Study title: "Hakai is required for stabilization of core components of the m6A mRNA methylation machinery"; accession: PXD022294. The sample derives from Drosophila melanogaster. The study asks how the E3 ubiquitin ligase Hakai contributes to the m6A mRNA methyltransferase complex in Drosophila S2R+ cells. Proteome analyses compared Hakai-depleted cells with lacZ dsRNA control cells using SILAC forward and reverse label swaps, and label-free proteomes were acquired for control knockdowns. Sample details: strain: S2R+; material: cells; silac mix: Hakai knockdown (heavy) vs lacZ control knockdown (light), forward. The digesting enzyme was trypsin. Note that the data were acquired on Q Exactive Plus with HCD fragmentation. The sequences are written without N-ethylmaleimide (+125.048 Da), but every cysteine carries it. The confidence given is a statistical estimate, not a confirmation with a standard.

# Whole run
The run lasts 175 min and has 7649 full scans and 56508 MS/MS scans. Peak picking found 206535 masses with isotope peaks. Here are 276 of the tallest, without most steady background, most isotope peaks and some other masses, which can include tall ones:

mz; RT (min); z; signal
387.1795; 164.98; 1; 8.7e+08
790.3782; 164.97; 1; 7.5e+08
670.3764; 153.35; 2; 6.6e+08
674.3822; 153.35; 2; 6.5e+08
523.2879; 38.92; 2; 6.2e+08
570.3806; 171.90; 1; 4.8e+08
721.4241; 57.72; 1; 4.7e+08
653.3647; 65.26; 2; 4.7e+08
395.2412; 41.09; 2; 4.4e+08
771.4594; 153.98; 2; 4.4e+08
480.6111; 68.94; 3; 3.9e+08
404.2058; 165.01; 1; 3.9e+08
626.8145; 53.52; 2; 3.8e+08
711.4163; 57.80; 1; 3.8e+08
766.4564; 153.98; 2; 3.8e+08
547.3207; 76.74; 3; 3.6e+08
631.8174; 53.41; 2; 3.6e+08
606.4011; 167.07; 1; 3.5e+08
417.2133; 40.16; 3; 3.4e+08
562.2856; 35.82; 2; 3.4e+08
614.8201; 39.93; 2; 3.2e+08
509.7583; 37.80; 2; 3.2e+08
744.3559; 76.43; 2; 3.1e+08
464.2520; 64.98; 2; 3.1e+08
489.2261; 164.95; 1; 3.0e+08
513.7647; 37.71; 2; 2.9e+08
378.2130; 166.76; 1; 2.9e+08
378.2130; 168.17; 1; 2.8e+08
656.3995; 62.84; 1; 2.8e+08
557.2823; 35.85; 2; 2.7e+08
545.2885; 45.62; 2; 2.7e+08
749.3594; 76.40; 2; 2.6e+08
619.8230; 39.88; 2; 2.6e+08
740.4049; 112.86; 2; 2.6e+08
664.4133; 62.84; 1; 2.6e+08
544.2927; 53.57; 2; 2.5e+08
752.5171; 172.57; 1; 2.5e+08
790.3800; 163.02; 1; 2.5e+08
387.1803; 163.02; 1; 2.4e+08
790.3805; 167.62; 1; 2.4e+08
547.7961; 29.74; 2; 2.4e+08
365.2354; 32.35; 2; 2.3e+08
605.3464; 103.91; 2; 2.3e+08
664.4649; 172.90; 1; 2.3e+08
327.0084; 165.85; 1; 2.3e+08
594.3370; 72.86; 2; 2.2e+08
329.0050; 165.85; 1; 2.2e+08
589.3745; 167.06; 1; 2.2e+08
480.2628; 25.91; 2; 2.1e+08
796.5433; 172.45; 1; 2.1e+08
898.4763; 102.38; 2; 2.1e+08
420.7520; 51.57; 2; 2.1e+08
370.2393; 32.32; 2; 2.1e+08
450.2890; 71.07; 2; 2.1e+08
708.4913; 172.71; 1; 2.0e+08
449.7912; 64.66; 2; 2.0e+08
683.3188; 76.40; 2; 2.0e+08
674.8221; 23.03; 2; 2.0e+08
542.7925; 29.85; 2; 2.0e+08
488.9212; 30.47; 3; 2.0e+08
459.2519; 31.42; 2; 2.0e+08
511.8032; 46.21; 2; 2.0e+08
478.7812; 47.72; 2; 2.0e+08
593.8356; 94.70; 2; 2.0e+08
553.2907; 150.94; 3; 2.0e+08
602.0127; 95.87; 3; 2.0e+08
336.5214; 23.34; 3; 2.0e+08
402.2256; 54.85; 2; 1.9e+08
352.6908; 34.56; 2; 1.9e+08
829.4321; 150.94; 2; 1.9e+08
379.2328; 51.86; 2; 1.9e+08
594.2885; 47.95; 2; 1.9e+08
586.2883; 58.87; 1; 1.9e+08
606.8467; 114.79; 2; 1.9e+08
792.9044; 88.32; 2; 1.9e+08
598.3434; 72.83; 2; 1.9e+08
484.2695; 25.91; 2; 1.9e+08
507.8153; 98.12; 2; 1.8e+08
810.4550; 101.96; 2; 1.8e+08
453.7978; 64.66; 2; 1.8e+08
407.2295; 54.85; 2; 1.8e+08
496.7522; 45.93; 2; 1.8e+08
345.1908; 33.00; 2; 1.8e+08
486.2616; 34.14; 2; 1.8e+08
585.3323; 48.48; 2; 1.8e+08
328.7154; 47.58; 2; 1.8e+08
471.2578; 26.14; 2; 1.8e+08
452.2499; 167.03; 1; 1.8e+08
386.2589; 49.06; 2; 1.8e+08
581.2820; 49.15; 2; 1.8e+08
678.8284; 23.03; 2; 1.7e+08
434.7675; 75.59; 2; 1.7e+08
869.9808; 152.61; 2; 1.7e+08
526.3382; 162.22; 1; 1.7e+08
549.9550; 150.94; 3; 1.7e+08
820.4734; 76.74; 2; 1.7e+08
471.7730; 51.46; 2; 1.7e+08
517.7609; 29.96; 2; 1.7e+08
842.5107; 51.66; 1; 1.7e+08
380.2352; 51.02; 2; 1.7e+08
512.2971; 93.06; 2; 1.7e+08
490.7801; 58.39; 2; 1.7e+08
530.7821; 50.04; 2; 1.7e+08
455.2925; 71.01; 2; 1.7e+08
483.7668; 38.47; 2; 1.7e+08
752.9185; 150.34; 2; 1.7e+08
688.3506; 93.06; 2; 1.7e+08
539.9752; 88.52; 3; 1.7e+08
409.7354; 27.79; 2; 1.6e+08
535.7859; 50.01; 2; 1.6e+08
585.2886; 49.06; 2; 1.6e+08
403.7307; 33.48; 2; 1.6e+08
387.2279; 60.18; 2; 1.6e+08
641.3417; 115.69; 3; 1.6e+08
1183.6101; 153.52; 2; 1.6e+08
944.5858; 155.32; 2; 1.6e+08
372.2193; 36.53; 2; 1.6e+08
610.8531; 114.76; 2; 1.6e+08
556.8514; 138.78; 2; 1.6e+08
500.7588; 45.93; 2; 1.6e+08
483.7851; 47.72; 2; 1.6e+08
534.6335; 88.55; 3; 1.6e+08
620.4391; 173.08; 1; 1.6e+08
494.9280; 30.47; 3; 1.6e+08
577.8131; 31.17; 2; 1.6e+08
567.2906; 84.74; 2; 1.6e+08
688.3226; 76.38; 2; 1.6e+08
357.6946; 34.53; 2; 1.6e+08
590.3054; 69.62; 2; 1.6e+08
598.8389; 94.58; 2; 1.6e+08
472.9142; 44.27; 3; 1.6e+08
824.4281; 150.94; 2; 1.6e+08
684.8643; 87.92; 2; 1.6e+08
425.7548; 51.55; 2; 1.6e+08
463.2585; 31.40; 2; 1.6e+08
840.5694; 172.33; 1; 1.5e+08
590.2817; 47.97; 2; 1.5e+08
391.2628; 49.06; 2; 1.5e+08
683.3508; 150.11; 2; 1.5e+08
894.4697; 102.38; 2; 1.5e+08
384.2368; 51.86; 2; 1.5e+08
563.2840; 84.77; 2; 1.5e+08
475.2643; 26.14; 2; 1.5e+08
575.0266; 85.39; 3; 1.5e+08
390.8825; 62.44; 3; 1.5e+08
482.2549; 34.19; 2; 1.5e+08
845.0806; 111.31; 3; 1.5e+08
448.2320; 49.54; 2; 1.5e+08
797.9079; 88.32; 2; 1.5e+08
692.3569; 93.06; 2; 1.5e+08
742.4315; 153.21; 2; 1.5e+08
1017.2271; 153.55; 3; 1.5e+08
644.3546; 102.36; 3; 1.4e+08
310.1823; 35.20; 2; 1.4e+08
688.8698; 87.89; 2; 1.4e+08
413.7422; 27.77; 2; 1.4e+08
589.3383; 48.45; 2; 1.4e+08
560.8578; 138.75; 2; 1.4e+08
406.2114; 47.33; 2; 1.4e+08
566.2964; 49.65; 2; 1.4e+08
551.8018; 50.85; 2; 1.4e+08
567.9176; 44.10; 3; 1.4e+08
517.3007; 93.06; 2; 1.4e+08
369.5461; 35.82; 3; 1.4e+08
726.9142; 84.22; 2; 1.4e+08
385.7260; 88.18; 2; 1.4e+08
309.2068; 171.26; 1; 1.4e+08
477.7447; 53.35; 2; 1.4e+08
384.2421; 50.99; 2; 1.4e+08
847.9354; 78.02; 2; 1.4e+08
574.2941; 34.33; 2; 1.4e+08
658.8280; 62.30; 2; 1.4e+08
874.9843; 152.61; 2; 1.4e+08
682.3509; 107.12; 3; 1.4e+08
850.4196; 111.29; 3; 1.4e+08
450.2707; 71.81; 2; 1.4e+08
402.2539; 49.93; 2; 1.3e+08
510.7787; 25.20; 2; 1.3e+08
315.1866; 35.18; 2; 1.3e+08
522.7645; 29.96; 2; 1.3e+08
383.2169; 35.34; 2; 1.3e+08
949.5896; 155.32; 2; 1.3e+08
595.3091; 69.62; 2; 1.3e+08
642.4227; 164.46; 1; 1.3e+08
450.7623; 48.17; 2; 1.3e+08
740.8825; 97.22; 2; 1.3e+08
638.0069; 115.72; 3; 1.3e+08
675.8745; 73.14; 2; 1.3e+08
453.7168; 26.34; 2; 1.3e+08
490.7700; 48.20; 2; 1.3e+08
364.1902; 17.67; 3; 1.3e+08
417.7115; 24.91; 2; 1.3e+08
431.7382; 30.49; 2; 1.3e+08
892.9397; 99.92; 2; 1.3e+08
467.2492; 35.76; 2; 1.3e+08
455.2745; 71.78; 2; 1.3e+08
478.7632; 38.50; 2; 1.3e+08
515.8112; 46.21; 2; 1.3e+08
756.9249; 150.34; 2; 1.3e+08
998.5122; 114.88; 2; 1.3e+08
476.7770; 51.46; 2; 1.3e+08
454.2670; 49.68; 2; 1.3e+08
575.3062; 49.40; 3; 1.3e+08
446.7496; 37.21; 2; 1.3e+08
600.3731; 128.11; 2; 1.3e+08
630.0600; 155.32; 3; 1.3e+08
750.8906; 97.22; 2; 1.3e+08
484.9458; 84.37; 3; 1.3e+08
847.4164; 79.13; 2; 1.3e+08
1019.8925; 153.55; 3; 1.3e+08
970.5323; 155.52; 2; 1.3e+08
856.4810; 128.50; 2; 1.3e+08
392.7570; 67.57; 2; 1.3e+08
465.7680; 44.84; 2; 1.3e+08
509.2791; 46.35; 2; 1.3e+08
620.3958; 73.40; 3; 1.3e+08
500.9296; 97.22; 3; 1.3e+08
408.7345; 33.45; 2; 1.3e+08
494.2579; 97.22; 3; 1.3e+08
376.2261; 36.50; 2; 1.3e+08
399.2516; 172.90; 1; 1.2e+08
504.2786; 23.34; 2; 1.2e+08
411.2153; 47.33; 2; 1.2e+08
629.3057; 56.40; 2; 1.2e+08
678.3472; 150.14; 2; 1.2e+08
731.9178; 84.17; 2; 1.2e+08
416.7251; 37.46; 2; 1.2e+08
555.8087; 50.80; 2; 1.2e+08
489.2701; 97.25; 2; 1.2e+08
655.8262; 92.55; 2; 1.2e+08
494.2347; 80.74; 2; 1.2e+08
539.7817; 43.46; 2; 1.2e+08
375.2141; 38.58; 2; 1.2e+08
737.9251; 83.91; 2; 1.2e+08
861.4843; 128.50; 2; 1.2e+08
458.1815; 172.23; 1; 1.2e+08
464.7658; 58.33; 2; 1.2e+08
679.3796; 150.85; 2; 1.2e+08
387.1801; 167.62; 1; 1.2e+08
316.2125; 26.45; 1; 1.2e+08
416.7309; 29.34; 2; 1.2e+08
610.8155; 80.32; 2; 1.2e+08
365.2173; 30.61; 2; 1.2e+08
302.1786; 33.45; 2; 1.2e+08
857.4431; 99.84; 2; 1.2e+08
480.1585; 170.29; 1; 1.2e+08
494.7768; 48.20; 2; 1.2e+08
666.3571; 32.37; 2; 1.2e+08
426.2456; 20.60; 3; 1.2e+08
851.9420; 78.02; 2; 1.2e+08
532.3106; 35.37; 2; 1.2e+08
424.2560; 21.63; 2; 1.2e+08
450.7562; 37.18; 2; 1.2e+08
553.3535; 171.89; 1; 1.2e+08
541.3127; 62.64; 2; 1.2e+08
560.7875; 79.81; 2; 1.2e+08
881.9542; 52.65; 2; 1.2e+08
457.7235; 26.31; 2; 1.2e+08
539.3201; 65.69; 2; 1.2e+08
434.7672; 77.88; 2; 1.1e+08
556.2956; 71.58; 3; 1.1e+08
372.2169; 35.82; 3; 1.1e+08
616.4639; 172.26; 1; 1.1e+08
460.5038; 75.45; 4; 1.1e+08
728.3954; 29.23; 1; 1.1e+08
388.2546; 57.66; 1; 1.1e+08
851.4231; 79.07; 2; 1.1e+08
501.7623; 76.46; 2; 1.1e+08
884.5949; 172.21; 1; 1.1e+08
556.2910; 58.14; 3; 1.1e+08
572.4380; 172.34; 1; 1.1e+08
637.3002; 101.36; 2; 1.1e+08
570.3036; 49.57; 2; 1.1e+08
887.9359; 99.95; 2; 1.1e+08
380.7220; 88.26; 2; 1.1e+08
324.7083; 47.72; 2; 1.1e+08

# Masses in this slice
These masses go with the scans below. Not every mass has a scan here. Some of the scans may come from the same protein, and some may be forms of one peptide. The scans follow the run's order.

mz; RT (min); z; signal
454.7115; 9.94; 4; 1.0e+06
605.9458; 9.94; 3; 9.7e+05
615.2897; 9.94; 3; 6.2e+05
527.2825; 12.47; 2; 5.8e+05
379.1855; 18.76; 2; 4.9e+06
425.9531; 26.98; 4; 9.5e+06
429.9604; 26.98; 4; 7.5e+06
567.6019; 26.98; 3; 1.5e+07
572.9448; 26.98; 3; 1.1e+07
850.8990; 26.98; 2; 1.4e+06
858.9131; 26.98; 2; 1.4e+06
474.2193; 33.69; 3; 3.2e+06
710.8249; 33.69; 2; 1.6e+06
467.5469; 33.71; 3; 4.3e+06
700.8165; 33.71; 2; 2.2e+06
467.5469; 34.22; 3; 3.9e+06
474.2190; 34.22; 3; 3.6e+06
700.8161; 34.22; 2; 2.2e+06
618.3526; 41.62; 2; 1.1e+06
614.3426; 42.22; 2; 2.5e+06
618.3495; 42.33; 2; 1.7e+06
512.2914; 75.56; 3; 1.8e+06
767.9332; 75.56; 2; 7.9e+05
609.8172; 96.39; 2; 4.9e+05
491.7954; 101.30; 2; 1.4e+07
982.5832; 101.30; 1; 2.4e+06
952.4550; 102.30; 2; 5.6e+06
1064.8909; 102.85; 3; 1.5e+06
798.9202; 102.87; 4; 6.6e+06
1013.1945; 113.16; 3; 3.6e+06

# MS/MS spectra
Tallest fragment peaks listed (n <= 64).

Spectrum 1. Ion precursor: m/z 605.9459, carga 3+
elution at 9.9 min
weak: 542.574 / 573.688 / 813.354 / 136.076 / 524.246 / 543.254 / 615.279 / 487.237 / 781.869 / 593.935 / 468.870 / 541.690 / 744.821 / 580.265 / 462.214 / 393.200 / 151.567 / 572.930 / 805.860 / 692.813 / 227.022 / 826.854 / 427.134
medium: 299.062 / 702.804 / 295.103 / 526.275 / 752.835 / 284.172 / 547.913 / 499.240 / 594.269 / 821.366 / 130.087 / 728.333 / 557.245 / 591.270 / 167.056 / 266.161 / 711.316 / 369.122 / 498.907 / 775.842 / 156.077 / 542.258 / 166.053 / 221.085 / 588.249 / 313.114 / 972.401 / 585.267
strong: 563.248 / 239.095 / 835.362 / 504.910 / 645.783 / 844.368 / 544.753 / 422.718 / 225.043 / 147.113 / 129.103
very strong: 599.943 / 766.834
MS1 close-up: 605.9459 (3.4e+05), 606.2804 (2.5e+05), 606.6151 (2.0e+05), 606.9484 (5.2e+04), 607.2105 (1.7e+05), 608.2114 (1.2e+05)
Match: TSDIRRDEDSDNQHK
Confidence: firm, 99%
Marked peaks: y1 147.113, y2 284.172, y4 526.275, y6 728.333, y8 972.401, y12+++ 504.910, y13+++ 543.254, b7++ 422.718, b8++ 487.237, b9++ 544.753, b11++ 645.783, b12++ 702.804, b13++ 766.834, b14++ 835.362, y1-H2O 129.103, y1-NH3 130.087, y2-H2O 266.161, y13-NH3++ 805.860, b14-NH3++ 826.854, p-H2O+++ 599.943

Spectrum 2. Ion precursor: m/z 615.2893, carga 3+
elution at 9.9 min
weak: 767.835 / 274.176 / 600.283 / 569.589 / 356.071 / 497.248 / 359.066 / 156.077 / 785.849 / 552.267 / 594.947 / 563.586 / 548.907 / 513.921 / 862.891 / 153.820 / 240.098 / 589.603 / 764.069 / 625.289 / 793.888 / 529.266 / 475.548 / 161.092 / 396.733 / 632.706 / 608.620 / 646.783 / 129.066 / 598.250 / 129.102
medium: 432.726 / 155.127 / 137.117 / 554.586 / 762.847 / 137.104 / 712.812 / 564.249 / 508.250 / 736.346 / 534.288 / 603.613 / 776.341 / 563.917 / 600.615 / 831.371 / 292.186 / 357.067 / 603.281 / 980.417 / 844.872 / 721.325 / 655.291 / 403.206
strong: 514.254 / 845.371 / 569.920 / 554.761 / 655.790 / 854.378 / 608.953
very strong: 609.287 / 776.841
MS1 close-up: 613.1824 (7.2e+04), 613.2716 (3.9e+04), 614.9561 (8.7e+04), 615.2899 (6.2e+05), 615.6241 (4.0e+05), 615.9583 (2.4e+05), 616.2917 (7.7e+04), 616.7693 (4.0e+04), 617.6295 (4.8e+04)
Match: TSDIR[Label:13C(6)15N(4)]R[Label:13C(6)15N(4)]DEDSDNQHK[Label:13C(6)15N(2)]
Confidence: firm, 99%
Marked peaks: y1 155.127, y2 292.186, y4 534.288, y6 736.346, y8 980.417, y12+++ 514.254, b7++ 432.726, b8++ 497.248, b9++ 554.761, b11++ 655.790, b12++ 712.812, b13++ 776.841, b14++ 845.371, y1-H2O 137.117, y2-H2O 274.176, b11-H2O++ 646.783, b13-H2O++ 767.835, a2 161.092, p-H2O+++ 609.287

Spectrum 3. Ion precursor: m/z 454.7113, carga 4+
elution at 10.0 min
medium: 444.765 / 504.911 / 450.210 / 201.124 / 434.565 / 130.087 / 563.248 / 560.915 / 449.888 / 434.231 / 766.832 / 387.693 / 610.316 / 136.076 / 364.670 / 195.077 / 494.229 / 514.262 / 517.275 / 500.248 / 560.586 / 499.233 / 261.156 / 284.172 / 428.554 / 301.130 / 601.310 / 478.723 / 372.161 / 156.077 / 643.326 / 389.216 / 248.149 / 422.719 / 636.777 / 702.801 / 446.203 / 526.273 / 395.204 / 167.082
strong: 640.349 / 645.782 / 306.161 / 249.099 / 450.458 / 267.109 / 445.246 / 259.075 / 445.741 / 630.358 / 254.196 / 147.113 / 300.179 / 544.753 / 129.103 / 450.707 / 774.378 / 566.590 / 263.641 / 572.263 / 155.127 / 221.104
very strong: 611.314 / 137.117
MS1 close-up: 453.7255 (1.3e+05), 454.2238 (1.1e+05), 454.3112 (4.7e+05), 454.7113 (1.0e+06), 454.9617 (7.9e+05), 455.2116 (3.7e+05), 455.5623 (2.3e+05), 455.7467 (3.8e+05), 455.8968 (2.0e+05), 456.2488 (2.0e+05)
The same neutral mass as scan 1, in a different charge state and at about the same time. Shared peaks include that scan's b9++, b11++, b12++, b13++, y1, y2, y4 and y12+++.
Match: TSDIRRDEDSDNQHK
Confidence: firm, 99%
Marked peaks: y1 147.113, y2 284.172, y4 526.273, y4++ 263.641, y6++ 364.670, y12+++ 504.911, y14+++ 572.263, b7++ 422.719, b9++ 544.753, b11++ 645.782, b12++ 702.801, b13++ 766.832, y1-H2O 129.103, y1-NH3 130.087, y3-NH3 395.204, b8-NH3++ 478.723, b11-H2O++ 636.777, p-H2O++++ 450.210, p-NH3++++ 450.458, p-NH3++++ iso1 450.707

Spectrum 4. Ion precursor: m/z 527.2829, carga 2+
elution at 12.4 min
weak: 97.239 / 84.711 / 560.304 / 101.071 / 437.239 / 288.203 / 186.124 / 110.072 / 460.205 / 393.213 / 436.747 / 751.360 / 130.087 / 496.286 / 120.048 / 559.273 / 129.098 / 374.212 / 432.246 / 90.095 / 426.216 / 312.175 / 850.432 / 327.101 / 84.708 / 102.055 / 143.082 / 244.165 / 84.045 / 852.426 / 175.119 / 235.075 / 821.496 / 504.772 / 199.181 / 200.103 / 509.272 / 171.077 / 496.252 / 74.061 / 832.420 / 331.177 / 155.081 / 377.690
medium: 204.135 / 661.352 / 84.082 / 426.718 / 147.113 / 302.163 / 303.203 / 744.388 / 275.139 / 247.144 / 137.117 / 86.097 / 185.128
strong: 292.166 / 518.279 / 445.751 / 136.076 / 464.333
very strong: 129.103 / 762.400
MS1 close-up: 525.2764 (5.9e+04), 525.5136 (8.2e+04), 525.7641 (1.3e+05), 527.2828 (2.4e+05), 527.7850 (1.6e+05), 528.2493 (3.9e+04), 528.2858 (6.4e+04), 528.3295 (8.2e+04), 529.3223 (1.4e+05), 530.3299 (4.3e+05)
Match: YKTTQEVGK
Confidence: firm, 99%
Marked peaks: y1 147.113, y2 204.135, y3 303.203, y4 432.246, y5 560.304, y6 661.352, y6++ 331.177, y7 762.400, y8++ 445.751, b2 292.166, b3 393.213, b6 751.360, b7 850.432, y1-H2O 129.103, y1-NH3 130.087, y2-H2O 186.124, y7-H2O 744.388, y8-H2O++ 436.747, y8-NH3++ 437.239, b2-NH3 275.139, b7-H2O 832.420, p-H2O++ 518.279, int. TTQE 460.205, imm T 74.061, imm E-H2O 84.045, imm K-NH3 84.082, imm Q 101.071, imm E 102.055, imm Y 136.076

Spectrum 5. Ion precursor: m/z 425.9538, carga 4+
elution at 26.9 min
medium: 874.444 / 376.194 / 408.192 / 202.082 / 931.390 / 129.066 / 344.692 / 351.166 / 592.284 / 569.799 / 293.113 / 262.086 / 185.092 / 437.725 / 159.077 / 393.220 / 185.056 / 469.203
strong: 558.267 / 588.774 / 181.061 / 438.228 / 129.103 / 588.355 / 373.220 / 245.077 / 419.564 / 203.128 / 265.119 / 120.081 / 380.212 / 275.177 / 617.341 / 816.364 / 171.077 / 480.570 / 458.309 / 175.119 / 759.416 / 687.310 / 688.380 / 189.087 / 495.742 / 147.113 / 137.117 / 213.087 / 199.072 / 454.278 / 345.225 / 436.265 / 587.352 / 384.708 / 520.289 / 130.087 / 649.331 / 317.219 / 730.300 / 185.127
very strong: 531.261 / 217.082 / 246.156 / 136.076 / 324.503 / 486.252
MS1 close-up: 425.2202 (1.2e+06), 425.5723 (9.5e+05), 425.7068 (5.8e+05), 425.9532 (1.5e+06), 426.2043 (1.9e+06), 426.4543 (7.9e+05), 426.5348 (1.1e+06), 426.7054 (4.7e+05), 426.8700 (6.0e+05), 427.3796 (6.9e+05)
Match: DEQDKNPDAAYHAVK
Confidence: firm, 99%
Marked peaks: y1 147.113, y3 317.219, y4 454.278, y5 617.341, y6 688.380, y6++ 344.692, y7 759.416, y7++ 380.212, y8 874.444, y8++ 437.725, y9++ 486.252, y9+++ 324.503, b2 245.077, b6 730.300, y1-H2O 129.103, y1-NH3 130.087, y4-H2O 436.265, a2 217.082, imm Y 136.076

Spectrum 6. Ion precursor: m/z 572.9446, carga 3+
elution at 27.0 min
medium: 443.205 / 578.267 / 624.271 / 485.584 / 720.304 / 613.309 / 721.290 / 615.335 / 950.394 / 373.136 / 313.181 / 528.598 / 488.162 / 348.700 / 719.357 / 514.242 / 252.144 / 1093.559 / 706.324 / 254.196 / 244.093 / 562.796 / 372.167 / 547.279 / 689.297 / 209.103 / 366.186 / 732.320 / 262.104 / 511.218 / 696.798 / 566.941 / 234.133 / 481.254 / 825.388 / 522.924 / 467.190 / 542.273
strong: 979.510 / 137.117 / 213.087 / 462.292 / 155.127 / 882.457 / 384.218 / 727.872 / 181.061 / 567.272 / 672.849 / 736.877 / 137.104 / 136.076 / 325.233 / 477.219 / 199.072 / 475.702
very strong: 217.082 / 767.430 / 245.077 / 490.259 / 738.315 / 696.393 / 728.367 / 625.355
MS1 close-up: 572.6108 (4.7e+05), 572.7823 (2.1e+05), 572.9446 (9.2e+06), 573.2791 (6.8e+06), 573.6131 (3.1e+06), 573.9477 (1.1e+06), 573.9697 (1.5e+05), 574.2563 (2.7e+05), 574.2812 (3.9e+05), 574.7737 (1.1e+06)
Match: DEQDK[Label:13C(6)15N(2)]NPDAAYHAVK[Label:13C(6)15N(2)]
Confidence: firm, 99%
Marked peaks: y1 155.127, y2 254.196, y3 325.233, y4 462.292, y5 625.355, y5++ 313.181, y6 696.393, y6++ 348.700, y7 767.430, y7++ 384.218, y8 882.457, y9 979.510, y9++ 490.259, y10 1093.559, y10++ 547.279, y11++ 615.335, y12++ 672.849, y13++ 736.877, b2 245.077, b3 373.136, b4 488.162, b5 624.271, b6 738.315, b8 950.394, b8++ 475.702, b9++ 511.218, b12++ 696.798, b13++ 732.320, y1-H2O 137.117, y9-H2O++ 481.254, y13-H2O++ 727.872, y13-NH3++ 728.367, b6-H2O 720.304, b6-NH3 721.290, b8-NH3++ 467.190, a2 217.082, p-H2O+++ 566.941, p-NH3+++ 567.272, int. HA 209.103, int. PD 213.087, int. QD 244.093, int. DK[Label:13C(6)15N(2)] 252.144, int. DK[Label:13C(6)15N(2)]N 366.186, int. AYH 372.167, int. AAYH 443.205, imm Y 136.076

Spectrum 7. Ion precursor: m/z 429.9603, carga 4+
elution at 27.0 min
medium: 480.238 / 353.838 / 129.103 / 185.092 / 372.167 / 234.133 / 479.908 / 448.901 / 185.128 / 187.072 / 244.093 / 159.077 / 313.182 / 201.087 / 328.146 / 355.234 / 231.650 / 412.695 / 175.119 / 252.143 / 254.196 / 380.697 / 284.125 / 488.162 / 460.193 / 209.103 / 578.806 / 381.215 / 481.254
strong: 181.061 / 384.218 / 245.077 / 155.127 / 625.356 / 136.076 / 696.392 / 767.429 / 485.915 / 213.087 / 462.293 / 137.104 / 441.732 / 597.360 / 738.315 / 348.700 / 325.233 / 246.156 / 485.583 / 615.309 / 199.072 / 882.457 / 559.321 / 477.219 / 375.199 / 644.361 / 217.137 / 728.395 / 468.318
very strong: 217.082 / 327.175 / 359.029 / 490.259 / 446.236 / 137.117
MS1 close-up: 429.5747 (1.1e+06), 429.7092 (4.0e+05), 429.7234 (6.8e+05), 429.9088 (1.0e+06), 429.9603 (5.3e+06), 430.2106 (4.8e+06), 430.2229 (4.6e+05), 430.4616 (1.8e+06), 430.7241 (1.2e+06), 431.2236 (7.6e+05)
Same neutral mass as scan 6, at another charge and at about the same time. Shared peaks include scan 6's y5, y5++, y6, y6++, y7, y7++, y8 and y9++.
Match: DEQDK[Label:13C(6)15N(2)]NPDAAYHAVK[Label:13C(6)15N(2)]
Confidence: firm, 99%
Marked peaks: y1 155.127, y2 254.196, y3 325.233, y4 462.293, y4++ 231.650, y5 625.356, y5++ 313.182, y6 696.392, y6++ 348.700, y7 767.429, y7++ 384.218, y8 882.457, y8++ 441.732, y9++ 490.259, y9+++ 327.175, y12+++ 448.901, b2 245.077, b4 488.162, b6 738.315, y1-H2O 137.117, y9-H2O++ 481.254, a2 217.082, int. DA-CO 159.077, int. PD-CO 185.092, int. DA 187.072, int. HA 209.103, int. PD 213.087, int. QD 244.093, int. DK[Label:13C(6)15N(2)] 252.143, int. PDA 284.125, int. AYH 372.167, imm Y 136.076

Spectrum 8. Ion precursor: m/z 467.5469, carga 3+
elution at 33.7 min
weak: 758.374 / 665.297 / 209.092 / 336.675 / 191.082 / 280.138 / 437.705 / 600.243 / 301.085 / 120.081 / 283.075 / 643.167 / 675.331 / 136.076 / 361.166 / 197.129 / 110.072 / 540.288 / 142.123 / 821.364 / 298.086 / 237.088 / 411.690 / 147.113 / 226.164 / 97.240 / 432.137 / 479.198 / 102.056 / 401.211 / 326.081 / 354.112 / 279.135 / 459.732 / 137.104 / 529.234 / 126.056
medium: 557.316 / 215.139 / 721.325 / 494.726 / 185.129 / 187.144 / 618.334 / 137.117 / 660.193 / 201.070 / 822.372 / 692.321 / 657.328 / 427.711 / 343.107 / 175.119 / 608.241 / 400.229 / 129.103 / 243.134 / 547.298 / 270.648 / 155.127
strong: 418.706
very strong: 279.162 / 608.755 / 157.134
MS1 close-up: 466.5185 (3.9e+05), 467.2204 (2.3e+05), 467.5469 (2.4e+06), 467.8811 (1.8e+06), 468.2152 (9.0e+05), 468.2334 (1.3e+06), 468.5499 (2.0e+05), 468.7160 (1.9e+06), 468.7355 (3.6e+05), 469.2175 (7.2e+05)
Match: AICNSDDPRER
Confidence: firm, 99%
Marked peaks: y1 175.119, y4 557.316, y4++ 279.162, y5++ 336.675, y7++ 437.705, y8++ 494.726, y9++ 608.755, y10++ 665.297, b2 185.129, y4-NH3 540.288, y4-NH3++ 270.648, y9-NH3++ 600.243, a2 157.134, int. CN 343.107, int. NSDD 432.137, imm E 102.056

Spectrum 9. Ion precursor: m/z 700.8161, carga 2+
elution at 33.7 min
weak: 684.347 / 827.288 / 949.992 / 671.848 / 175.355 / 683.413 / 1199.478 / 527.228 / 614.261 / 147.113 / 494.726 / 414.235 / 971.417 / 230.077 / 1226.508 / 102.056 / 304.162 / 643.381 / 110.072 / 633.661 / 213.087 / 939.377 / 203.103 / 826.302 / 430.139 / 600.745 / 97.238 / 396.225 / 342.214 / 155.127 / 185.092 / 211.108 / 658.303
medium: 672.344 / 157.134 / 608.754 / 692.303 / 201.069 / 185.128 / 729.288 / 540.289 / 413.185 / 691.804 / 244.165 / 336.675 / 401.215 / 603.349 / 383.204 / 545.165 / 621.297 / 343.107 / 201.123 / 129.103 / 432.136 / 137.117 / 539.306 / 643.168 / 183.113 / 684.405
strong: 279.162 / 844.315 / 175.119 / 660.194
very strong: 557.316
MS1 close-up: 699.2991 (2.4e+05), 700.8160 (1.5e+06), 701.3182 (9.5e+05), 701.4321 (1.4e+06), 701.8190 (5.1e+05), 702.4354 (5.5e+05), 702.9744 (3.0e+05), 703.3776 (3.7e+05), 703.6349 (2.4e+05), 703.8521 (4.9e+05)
The same neutral mass as scan 8, at another charge and at about the same time. The peaks in common include scan 8's b2, y1, y4, y5++, y8++ and y9++.
Match: AICNSDDPRER
Confidence: firm, 99%
Marked peaks: y1 175.119, y2 304.162, y4 557.316, y5 672.344, y5++ 336.675, y8++ 494.726, y9++ 608.754, b2 185.128, b3 413.185, b4 527.228, b5 614.261, b6 729.288, b7 844.315, b10 1226.508, y4-H2O 539.306, y4-NH3 540.289, y8-NH3 971.417, y9-NH3 1199.478, b7-H2O 826.302, b7-NH3 827.288, a2 157.134, p-H2O++ 691.804, p-NH3++ 692.303, int. DP-CO 185.092, int. DP 213.087, int. CN 343.107, int. PRE 383.204, int. CNS 430.139, int. NSDD 432.136, int. CNSD 545.165, imm E 102.056

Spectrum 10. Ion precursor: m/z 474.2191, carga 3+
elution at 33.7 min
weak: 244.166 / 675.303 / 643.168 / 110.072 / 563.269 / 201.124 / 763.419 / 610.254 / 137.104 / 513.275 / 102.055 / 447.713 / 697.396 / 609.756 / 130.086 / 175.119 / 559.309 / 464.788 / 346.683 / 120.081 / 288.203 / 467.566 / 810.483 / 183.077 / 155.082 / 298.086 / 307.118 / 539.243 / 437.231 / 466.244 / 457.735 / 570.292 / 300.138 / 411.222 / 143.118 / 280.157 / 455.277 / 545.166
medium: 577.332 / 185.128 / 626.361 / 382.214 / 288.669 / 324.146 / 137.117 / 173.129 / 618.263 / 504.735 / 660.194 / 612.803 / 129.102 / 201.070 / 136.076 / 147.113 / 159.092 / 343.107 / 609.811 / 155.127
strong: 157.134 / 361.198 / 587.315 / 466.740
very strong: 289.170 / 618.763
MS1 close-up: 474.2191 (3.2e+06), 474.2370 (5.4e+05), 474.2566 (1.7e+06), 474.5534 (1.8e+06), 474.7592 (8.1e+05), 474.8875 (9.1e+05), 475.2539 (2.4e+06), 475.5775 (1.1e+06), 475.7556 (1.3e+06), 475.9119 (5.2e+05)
Relative to scan 8, this peptide measures about 20.02 Da heavier. The peaks in common include scan 8's b2. Shifted by that mass, divided by the ion's charge: that scan's y4 to 577.332, y4++ to 289.170, y5++ to 346.683, y7++ to 447.713, y8++ to 504.735.
Match: AICNSDDPR[Label:13C(6)15N(4)]ER[Label:13C(6)15N(4)]
Confidence: firm, 99%
Marked peaks: y4 577.332, y4++ 289.170, y5++ 346.683, y7++ 447.713, y8++ 504.735, y10++ 675.303, b2 185.128, b10++ 618.763, b10-H2O++ 609.756, b10-NH3++ 610.254, a2 157.134, int. CN 343.107, int. CNSD 545.166, imm E 102.055

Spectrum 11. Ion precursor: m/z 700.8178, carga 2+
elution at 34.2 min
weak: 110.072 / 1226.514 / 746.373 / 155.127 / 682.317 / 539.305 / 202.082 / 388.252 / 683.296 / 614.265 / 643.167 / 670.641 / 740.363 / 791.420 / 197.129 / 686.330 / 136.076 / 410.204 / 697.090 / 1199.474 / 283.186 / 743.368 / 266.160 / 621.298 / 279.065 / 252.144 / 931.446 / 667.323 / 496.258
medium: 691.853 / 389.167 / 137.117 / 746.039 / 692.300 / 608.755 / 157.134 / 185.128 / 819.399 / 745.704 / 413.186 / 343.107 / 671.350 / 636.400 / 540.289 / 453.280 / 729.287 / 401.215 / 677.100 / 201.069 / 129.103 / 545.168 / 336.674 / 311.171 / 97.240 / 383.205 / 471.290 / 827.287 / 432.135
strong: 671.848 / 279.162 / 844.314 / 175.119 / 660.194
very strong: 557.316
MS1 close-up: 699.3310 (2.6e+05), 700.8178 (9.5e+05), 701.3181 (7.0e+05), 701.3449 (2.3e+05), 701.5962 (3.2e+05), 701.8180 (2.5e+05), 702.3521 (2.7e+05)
Same neutral mass as scan 8, at another charge. Recurring here: scan 8's b2, y1, y4, y5++ and y9++.
Match: AICNSDDPRER
Confidence: firm, 99%
Marked peaks: y1 175.119, y4 557.316, y5++ 336.674, y9++ 608.755, b2 185.128, b3 413.186, b5 614.265, b6 729.287, b7 844.314, b10 1226.514, y4-H2O 539.305, y4-NH3 540.289, y9-NH3 1199.474, b7-NH3 827.287, a2 157.134, p-NH3++ 692.300, int. NS 202.082, int. CN 343.107, int. PRE 383.205, int. NSDD 432.135, int. CNSD 545.168

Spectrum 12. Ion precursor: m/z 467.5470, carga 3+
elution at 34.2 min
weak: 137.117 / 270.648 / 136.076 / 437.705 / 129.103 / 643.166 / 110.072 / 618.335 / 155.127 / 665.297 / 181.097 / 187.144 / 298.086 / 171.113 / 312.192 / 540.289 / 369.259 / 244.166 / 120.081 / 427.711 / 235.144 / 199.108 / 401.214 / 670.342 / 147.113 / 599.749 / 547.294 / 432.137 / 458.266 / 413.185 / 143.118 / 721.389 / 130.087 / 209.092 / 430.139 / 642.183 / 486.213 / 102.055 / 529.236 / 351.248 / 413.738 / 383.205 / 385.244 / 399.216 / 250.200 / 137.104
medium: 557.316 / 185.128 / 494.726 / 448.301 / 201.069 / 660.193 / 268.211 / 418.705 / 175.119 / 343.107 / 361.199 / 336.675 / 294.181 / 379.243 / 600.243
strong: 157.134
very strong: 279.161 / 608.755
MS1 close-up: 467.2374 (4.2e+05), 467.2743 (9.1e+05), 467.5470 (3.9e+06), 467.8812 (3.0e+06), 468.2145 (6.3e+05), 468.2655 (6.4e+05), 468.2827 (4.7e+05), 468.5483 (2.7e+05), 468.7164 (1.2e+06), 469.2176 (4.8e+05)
The same precursor as scan 8. Shared peaks include that scan's y1, y4, y4++, y5++, y7++, y8++, y9++ and y10++.
Match: AICNSDDPRER
Confidence: firm, 99%
Marked peaks: y1 175.119, y4 557.316, y4++ 279.161, y5++ 336.675, y7++ 437.705, y8++ 494.726, y9++ 608.755, y10++ 665.297, b2 185.128, b3 413.185, y4-NH3 540.289, y4-NH3++ 270.648, y8-NH3++ 486.213, y9-H2O++ 599.749, y9-NH3++ 600.243, a2 157.134, int. CN 343.107, int. PRE 383.205, int. CNS 430.139, int. NSDD 432.137, imm E 102.055

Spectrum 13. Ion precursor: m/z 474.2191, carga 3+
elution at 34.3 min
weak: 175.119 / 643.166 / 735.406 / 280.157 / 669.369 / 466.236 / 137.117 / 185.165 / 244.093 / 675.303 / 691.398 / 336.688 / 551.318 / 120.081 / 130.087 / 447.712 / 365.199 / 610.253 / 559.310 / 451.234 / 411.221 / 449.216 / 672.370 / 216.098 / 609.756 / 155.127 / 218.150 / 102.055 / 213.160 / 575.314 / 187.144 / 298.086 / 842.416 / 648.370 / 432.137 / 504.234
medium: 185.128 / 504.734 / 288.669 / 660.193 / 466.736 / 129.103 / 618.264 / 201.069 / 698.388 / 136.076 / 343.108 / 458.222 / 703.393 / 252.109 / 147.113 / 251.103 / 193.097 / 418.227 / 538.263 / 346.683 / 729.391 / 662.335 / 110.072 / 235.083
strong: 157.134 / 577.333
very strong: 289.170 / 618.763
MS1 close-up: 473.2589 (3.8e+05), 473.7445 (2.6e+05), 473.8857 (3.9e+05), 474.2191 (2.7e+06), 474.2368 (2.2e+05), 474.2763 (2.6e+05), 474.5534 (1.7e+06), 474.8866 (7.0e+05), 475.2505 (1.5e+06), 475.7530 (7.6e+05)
The same precursor as scan 10. Recurring here: scan 10's b2, b10++, y4, y4++, y5++, y7++, y8++ and y10++.
Match: AICNSDDPR[Label:13C(6)15N(4)]ER[Label:13C(6)15N(4)]
Confidence: firm, 99%
Marked peaks: y4 577.333, y4++ 289.170, y5++ 346.683, y7++ 447.712, y8++ 504.734, y10++ 675.303, b2 185.128, b10++ 618.763, b10-H2O++ 609.756, b10-NH3++ 610.253, a2 157.134, int. CN 343.108, int. NSDD 432.137, imm E 102.055

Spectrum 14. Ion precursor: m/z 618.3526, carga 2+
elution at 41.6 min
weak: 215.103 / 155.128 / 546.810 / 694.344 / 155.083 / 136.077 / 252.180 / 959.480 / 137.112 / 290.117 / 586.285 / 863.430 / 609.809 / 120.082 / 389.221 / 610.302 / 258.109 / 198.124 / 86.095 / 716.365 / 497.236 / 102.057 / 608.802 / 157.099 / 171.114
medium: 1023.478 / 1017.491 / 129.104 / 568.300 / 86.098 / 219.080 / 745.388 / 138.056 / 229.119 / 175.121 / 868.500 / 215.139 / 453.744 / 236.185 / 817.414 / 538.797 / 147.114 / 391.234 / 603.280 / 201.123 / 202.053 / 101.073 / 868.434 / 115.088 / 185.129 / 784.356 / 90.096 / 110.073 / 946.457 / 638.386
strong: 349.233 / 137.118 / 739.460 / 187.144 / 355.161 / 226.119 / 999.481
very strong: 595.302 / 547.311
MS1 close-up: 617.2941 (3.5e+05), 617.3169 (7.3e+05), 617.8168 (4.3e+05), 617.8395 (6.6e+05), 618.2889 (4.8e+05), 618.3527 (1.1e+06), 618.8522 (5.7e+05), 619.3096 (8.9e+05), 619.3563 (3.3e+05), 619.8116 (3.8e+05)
Match: AAPQEPPPVPPK[Label:13C(6)15N(2)]
Confidence: good, 90%
Marked peaks: y1 155.128, y2 252.180, y3 349.233, y7 739.460, y8 868.500, y10++ 547.311, b5 497.236, y1-H2O 137.118, y10-NH3++ 538.797, a2 115.088, int. PQE 355.161, int. PPPV 391.234, imm Q 101.073, imm E 102.057

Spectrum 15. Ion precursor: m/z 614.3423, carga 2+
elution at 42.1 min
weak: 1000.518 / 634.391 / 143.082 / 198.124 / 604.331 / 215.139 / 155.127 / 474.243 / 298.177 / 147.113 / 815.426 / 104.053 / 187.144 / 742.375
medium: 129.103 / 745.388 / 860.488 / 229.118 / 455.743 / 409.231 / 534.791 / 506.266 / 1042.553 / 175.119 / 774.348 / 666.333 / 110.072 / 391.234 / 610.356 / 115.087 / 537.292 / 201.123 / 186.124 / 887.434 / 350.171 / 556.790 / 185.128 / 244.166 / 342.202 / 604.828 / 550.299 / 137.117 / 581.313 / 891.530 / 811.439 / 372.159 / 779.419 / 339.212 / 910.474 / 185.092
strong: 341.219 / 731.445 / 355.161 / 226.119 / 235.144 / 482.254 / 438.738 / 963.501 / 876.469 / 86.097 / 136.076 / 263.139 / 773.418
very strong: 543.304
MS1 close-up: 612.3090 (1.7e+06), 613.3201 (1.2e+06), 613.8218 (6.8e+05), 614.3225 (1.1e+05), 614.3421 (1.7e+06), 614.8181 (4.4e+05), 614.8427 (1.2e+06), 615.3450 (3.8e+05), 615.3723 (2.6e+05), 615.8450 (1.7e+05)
Relative to scan 14, the neutral mass is about 8.02 Da lighter. Moved by the same mass: scan 14's y1 to 147.113, y2 to 244.166, y3 to 341.219, y7 to 731.445, y8 to 860.488.
Match: AAPQEPPPVPPK
Confidence: firm, 99%
Marked peaks: y1 147.113, y2 244.166, y3 341.219, y6 634.391, y7 731.445, y8 860.488, y10++ 543.304, b2 143.082, y1-H2O 129.103, y10-NH3++ 534.791, a2 115.087, int. PQE 355.161, int. PPPV 391.234

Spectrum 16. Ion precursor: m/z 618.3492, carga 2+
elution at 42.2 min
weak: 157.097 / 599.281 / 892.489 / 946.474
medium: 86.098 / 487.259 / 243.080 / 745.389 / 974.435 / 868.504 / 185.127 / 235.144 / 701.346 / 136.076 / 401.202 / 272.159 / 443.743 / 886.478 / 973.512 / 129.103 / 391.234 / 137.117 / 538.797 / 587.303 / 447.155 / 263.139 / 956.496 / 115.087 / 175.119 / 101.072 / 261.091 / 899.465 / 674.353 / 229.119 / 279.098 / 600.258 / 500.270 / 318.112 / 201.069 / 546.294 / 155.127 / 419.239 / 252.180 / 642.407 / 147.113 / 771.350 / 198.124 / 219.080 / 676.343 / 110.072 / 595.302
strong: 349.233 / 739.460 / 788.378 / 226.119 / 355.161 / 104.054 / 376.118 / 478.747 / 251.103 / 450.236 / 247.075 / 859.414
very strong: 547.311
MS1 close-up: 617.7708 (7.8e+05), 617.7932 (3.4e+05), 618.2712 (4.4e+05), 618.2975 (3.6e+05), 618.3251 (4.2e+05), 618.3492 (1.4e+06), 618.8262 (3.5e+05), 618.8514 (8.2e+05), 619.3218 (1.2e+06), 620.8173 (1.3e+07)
The same precursor as scan 14. The peaks in common include scan 14's y1, y2, y3, y7, y8 and y10++.
Match: AAPQEPPPVPPK[Label:13C(6)15N(2)]
Confidence: firm, 99%
Marked peaks: y1 155.127, y2 252.180, y3 349.233, y6 642.407, y7 739.460, y8 868.504, y10++ 547.311, y1-H2O 137.117, y10-NH3++ 538.797, a2 115.087, int. PQE 355.161, int. PPPV 391.234, imm Q 101.072

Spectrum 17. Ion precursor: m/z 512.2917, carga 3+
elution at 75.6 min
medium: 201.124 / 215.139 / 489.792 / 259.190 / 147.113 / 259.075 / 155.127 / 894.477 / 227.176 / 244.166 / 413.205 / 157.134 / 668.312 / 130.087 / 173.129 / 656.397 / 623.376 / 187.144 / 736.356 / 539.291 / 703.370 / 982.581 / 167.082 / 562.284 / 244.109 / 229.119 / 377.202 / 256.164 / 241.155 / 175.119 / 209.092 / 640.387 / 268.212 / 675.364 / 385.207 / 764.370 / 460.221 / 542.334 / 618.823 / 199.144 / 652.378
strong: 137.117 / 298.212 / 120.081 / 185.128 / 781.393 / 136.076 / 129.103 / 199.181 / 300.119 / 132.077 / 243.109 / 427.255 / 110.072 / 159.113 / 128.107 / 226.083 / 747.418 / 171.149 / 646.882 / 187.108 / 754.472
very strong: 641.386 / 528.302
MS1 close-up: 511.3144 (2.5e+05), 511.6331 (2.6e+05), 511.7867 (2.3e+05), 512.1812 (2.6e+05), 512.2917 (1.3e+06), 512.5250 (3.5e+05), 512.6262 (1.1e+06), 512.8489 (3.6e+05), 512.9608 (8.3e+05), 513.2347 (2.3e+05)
Match: NQSSK[Label:13C(6)15N(2)]DLILTEIR[Label:13C(6)15N(4)]
Confidence: firm, 99%
Marked peaks: y1 185.128, y2 298.212, y3 427.255, y4 528.302, y5 641.386, y6 754.472, y8 982.581, y11++ 646.882, b2 243.109, b6 668.312, b7 781.393, b8 894.477, y5-H2O 623.376, b2-NH3 226.083, b7-NH3 764.370

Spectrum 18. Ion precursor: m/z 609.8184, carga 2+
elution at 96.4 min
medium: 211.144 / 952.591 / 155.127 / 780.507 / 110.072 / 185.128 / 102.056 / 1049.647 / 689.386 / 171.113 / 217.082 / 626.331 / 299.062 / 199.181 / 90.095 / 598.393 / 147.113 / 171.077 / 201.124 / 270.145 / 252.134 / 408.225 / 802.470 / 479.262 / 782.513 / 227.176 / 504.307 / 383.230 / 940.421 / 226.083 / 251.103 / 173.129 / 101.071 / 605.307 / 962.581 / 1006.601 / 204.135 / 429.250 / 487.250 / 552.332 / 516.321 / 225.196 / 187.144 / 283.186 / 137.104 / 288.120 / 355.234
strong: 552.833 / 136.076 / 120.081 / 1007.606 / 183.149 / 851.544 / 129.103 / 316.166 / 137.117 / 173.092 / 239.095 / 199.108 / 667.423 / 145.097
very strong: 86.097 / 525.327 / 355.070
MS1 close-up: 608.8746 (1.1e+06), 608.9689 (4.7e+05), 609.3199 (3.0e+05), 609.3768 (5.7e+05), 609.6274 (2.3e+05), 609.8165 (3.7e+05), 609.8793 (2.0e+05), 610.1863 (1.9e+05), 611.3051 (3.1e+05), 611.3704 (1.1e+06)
Match: TDAEIYVELR[Label:13C(6)15N(4)]
Confidence: fair, 65%
Lower-ranked matches: another sequence or form - speculative, 35%
Marked peaks: y1 185.128, y5 689.386, y6 802.470, b2 217.082, b3 288.120, imm L/I 86.097, imm E 102.056, imm Y 136.076

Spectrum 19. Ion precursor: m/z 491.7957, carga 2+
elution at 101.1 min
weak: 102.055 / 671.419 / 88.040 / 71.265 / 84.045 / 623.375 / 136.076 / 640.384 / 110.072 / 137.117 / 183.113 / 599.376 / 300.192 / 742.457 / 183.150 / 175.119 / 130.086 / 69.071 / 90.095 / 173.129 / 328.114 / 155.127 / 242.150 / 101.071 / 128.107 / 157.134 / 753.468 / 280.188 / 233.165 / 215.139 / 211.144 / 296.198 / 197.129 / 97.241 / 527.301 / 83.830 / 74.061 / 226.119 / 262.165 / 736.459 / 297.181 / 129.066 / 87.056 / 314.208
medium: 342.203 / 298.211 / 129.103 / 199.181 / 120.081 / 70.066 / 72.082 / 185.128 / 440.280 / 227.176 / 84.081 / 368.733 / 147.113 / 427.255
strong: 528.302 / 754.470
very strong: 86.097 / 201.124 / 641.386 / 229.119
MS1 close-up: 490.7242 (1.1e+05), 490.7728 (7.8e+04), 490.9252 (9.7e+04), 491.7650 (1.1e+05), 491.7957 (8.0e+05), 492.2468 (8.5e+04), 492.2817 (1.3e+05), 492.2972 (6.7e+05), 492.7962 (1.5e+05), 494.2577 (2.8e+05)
Compared with scan 17, this peptide measures about 552.28 Da lighter. Recurring here: scan 17's y1, y2, y3, y4, y5 and y6. Moved by the same mass: that scan's b7 to 229.119 (b2 here), b8 to 342.203 (b3 here).
Match: DLILTEIR[Label:13C(6)15N(4)]
Confidence: firm, 99%
Marked peaks: y1 185.128, y2 298.211, y3 427.255, y4 528.302, y5 641.386, y6 754.470, b2 229.119, b3 342.203, y5-H2O 623.375, y6-H2O 736.459, y6-H2O++ 368.733, a1 88.040, a2 201.124, a3 314.208, int. LT-H2O 197.129, int. LI-CO 199.181, int. LT 215.139, int. LI 227.176, imm T 74.061, imm E-H2O 84.045, imm L/I 86.097, imm E 102.055

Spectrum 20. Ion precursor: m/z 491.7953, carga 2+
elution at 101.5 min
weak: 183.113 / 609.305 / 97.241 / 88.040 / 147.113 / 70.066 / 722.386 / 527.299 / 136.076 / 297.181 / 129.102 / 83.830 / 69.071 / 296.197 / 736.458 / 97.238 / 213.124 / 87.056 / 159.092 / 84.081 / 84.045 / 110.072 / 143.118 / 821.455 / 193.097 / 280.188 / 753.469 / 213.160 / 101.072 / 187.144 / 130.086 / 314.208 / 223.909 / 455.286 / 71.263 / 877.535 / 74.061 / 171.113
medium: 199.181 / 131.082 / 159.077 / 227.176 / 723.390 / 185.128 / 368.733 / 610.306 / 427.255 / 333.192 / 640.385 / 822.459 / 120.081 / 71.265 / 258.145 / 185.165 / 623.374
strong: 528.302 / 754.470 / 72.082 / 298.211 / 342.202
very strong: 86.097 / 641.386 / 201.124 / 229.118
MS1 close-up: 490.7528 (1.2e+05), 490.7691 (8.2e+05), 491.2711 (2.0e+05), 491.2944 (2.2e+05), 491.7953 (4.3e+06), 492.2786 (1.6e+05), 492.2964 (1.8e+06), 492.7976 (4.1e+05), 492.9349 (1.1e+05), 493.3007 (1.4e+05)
Same precursor as scan 19 and at about the same time. Recurring here: scan 19's b2, b3, y1, y2, y3, y4, y5 and y6.
Match: DLILTEIR[Label:13C(6)15N(4)]
Confidence: firm, 99%
Marked peaks: y1 185.128, y2 298.211, y3 427.255, y4 528.302, y5 641.386, y6 754.470, b2 229.118, b3 342.202, b4 455.286, y5-H2O 623.374, y6-H2O 736.458, y6-H2O++ 368.733, a1 88.040, a2 201.124, a3 314.208, int. LI-CO 199.181, int. LI 227.176, imm T 74.061, imm E-H2O 84.045, imm L/I 86.097

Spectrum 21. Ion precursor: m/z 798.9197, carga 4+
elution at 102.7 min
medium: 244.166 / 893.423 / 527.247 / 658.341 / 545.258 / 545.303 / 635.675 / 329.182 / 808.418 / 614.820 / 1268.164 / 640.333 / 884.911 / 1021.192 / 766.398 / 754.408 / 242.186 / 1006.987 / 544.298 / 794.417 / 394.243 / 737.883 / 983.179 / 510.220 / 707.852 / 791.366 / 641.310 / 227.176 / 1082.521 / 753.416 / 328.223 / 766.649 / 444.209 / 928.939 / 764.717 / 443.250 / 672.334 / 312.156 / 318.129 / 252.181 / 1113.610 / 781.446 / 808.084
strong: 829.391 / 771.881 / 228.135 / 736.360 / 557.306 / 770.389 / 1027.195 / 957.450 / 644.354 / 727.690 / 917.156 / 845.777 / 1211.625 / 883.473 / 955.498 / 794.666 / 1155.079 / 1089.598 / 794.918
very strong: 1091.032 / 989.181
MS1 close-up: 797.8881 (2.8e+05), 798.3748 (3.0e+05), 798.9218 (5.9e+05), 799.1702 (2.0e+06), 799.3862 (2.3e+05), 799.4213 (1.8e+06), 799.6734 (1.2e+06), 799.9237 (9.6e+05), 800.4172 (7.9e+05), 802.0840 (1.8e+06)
Match: INTDTIIIKPAVGAQDAGADDNPDETILRR
Confidence: firm, 99%
Marked peaks: y6++ 394.243, y9 1113.610, y9++ 557.306, y10++ 614.820, y11++ 672.334, y12++ 707.852, y13++ 736.360, y14++ 771.881, y15++ 829.391, y16++ 893.423, y17++ 928.939, y18++ 957.450, y19++ 1006.987, y21++ 1091.032, y21+++ 727.690, y22++ 1155.079, y22+++ 770.389, y23++ 1211.625, y23+++ 808.084, y24++ 1268.164, y24+++ 845.777, y25+++ 883.473, y26+++ 917.156, y27+++ 955.498, y28+++ 989.181, y29+++ 1027.195, b2 228.135, b3 329.182, b4 444.209, b5 545.258, b6 658.341, y16-NH3++ 884.911, y21-NH3++ 1082.521, b3-NH3 312.156, b5-H2O 527.247, b6-H2O 640.333, b6-NH3 641.310, b7-H2O 753.416, p-H2O++++ 794.417, p-NH3++++ 794.666, int. II 227.176, int. IK 242.186, int. TDT 318.129, int. TII 328.223, int. DTII 443.250, p-NH3++++ iso1 794.918, y23+++ iso1 808.418

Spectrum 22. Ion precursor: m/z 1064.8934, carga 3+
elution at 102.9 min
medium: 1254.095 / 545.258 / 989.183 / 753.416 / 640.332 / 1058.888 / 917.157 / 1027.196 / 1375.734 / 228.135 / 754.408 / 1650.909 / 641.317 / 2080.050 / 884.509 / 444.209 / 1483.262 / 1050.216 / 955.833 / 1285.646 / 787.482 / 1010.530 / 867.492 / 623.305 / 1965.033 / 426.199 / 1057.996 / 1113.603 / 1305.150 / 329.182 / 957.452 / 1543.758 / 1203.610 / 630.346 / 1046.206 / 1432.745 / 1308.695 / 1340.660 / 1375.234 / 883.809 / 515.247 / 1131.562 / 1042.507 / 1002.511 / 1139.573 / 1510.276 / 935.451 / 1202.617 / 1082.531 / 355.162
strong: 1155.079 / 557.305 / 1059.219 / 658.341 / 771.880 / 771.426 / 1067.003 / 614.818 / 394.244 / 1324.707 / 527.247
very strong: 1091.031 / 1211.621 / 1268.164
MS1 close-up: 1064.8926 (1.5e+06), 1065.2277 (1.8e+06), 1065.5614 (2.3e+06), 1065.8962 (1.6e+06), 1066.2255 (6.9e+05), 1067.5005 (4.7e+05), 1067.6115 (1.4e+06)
The same neutral mass as scan 21, in a different charge state and at about the same time. The peaks in common include that scan's y14++, y18++, y21++, y22++, y23++, y24++, y28+++ and y29+++.
Match: INTDTIIIKPAVGAQDAGADDNPDETILRR
Confidence: good, 90%
Marked peaks: y6 787.482, y6++ 394.244, y9 1113.603, y9++ 557.305, y10++ 614.818, y14++ 771.880, y18++ 957.452, y20++ 1042.507, y21++ 1091.031, y22++ 1155.079, y23++ 1211.621, y24++ 1268.164, y25++ 1324.707, y26++ 1375.234, y27++ 1432.745, y28++ 1483.262, y28+++ 989.183, y29+++ 1027.196, b2 228.135, b3 329.182, b4 444.209, b5 545.258, b6 658.341, b7 771.426, b8 884.509, b16 1650.909, b20 1965.033, b21 2080.050, y23-H2O++ 1202.617, b4-H2O 426.199, b5-H2O 527.247, b6-H2O 640.332, b6-NH3 641.317, b7-H2O 753.416, a6 630.346, p-H2O+++ 1058.888, p-NH3+++ 1059.219, y26++ iso1 1375.734

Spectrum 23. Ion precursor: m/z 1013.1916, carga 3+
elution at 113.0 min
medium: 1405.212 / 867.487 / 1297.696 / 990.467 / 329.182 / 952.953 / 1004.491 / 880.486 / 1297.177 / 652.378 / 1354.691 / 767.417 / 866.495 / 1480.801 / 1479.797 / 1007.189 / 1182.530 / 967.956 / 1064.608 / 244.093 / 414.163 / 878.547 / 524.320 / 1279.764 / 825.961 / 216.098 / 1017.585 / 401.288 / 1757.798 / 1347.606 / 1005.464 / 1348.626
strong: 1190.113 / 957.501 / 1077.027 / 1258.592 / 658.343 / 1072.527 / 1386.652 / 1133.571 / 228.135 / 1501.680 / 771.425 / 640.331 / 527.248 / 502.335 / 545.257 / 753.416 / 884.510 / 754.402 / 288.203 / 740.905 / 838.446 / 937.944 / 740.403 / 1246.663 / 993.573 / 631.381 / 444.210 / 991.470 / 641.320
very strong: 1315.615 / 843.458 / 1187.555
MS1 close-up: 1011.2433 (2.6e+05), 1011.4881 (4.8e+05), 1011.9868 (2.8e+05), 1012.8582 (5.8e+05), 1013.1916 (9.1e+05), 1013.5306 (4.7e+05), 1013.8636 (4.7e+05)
Match: INTDTIIIKPAVGAQDAGADDNPDETILR as its M+1 isotope
Confidence: firm, 98%
Marked peaks: y2 288.203, y3 401.288, y4 502.335, y5 631.381, y7 843.458, y8 957.501, y9 1072.527, y10 1187.555, y11 1258.592, y12 1315.615, y13 1386.652, y14 1501.680, y17 1757.798, y21++ 1077.027, y22++ 1133.571, y23++ 1190.113, y24++ 1246.663, y25++ 1297.177, y26++ 1354.691, y27++ 1405.212, b2 228.135, b3 329.182, b4 444.210, b5 545.257, b6 658.343, b7 771.425, b8 884.510, b12 1279.764, b16++ 825.961, b5-H2O 527.248, b6-H2O 640.331, b6-NH3 641.320, b7-H2O 753.416, b7-NH3 754.402, b8-H2O 866.495, b8-NH3 867.487, p-NH3+++ 1007.189, int. NT 216.098, int. QD 244.093

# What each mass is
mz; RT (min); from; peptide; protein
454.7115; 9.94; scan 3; TSDIRRDEDSDNQHK; Pak3
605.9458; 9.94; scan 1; TSDIRRDEDSDNQHK; Pak3
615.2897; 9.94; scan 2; TSDIR[Label:13C(6)15N(4)]R[Label:13C(6)15N(4)]DEDSDNQHK[Label:13C(6)15N(2)]; Pak3
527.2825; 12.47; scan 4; YKTTQEVGK; Pak3
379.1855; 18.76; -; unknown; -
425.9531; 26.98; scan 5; DEQDKNPDAAYHAVK; Pak3
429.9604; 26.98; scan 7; DEQDK[Label:13C(6)15N(2)]NPDAAYHAVK[Label:13C(6)15N(2)]; Pak3
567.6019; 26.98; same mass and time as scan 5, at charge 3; DEQDKNPDAAYHAVK; Pak3
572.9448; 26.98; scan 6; DEQDK[Label:13C(6)15N(2)]NPDAAYHAVK[Label:13C(6)15N(2)]; Pak3
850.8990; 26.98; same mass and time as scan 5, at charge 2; DEQDKNPDAAYHAVK; Pak3
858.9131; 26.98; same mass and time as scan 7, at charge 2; DEQDK[Label:13C(6)15N(2)]NPDAAYHAVK[Label:13C(6)15N(2)]; Pak3
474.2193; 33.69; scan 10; AICNSDDPR[Label:13C(6)15N(4)]ER[Label:13C(6)15N(4)]; Pak3
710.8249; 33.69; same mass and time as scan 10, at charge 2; AICNSDDPR[Label:13C(6)15N(4)]ER[Label:13C(6)15N(4)]; Pak3
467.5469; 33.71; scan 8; AICNSDDPRER; Pak3
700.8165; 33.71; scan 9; AICNSDDPRER; Pak3
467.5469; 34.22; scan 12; AICNSDDPRER; Pak3
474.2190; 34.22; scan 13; AICNSDDPR[Label:13C(6)15N(4)]ER[Label:13C(6)15N(4)]; Pak3
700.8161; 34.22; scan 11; AICNSDDPRER; Pak3
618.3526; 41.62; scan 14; AAPQEPPPVPPK[Label:13C(6)15N(2)]; Pak3
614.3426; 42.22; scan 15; AAPQEPPPVPPK; Pak3
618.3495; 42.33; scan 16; AAPQEPPPVPPK[Label:13C(6)15N(2)]; Pak3
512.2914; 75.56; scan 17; NQSSK[Label:13C(6)15N(2)]DLILTEIR[Label:13C(6)15N(4)]; Pak3
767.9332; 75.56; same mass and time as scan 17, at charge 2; NQSSK[Label:13C(6)15N(2)]DLILTEIR[Label:13C(6)15N(4)]; Pak3
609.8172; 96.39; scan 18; TDAEIYVELR[Label:13C(6)15N(4)] (uncertain); Pak3, if the peptide is right
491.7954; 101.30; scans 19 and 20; DLILTEIR[Label:13C(6)15N(4)]; Pak3
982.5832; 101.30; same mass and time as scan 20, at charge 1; DLILTEIR[Label:13C(6)15N(4)]; Pak3
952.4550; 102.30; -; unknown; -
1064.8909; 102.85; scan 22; INTDTIIIKPAVGAQDAGADDNPDETILRR; Pak3
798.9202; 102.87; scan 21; INTDTIIIKPAVGAQDAGADDNPDETILRR; Pak3
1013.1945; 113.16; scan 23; INTDTIIIKPAVGAQDAGADDNPDETILR as its M+1 isotope; Pak3

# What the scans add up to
- Scans 1, 2, 3, 4, 5, 6, 7, 8, 9, 10, 11, 12, 13, 14, 15, 16, 17, 19, 20, 21, 22 and 23: 9 peptides of non-specific serine/threonine protein kinase (Pak3, A0A0B4KGS4). These scans cover residues 59-73, 183-194, 219-263, 282-301 and 328-340 of its 583 residues. Scan 18 may belong here too.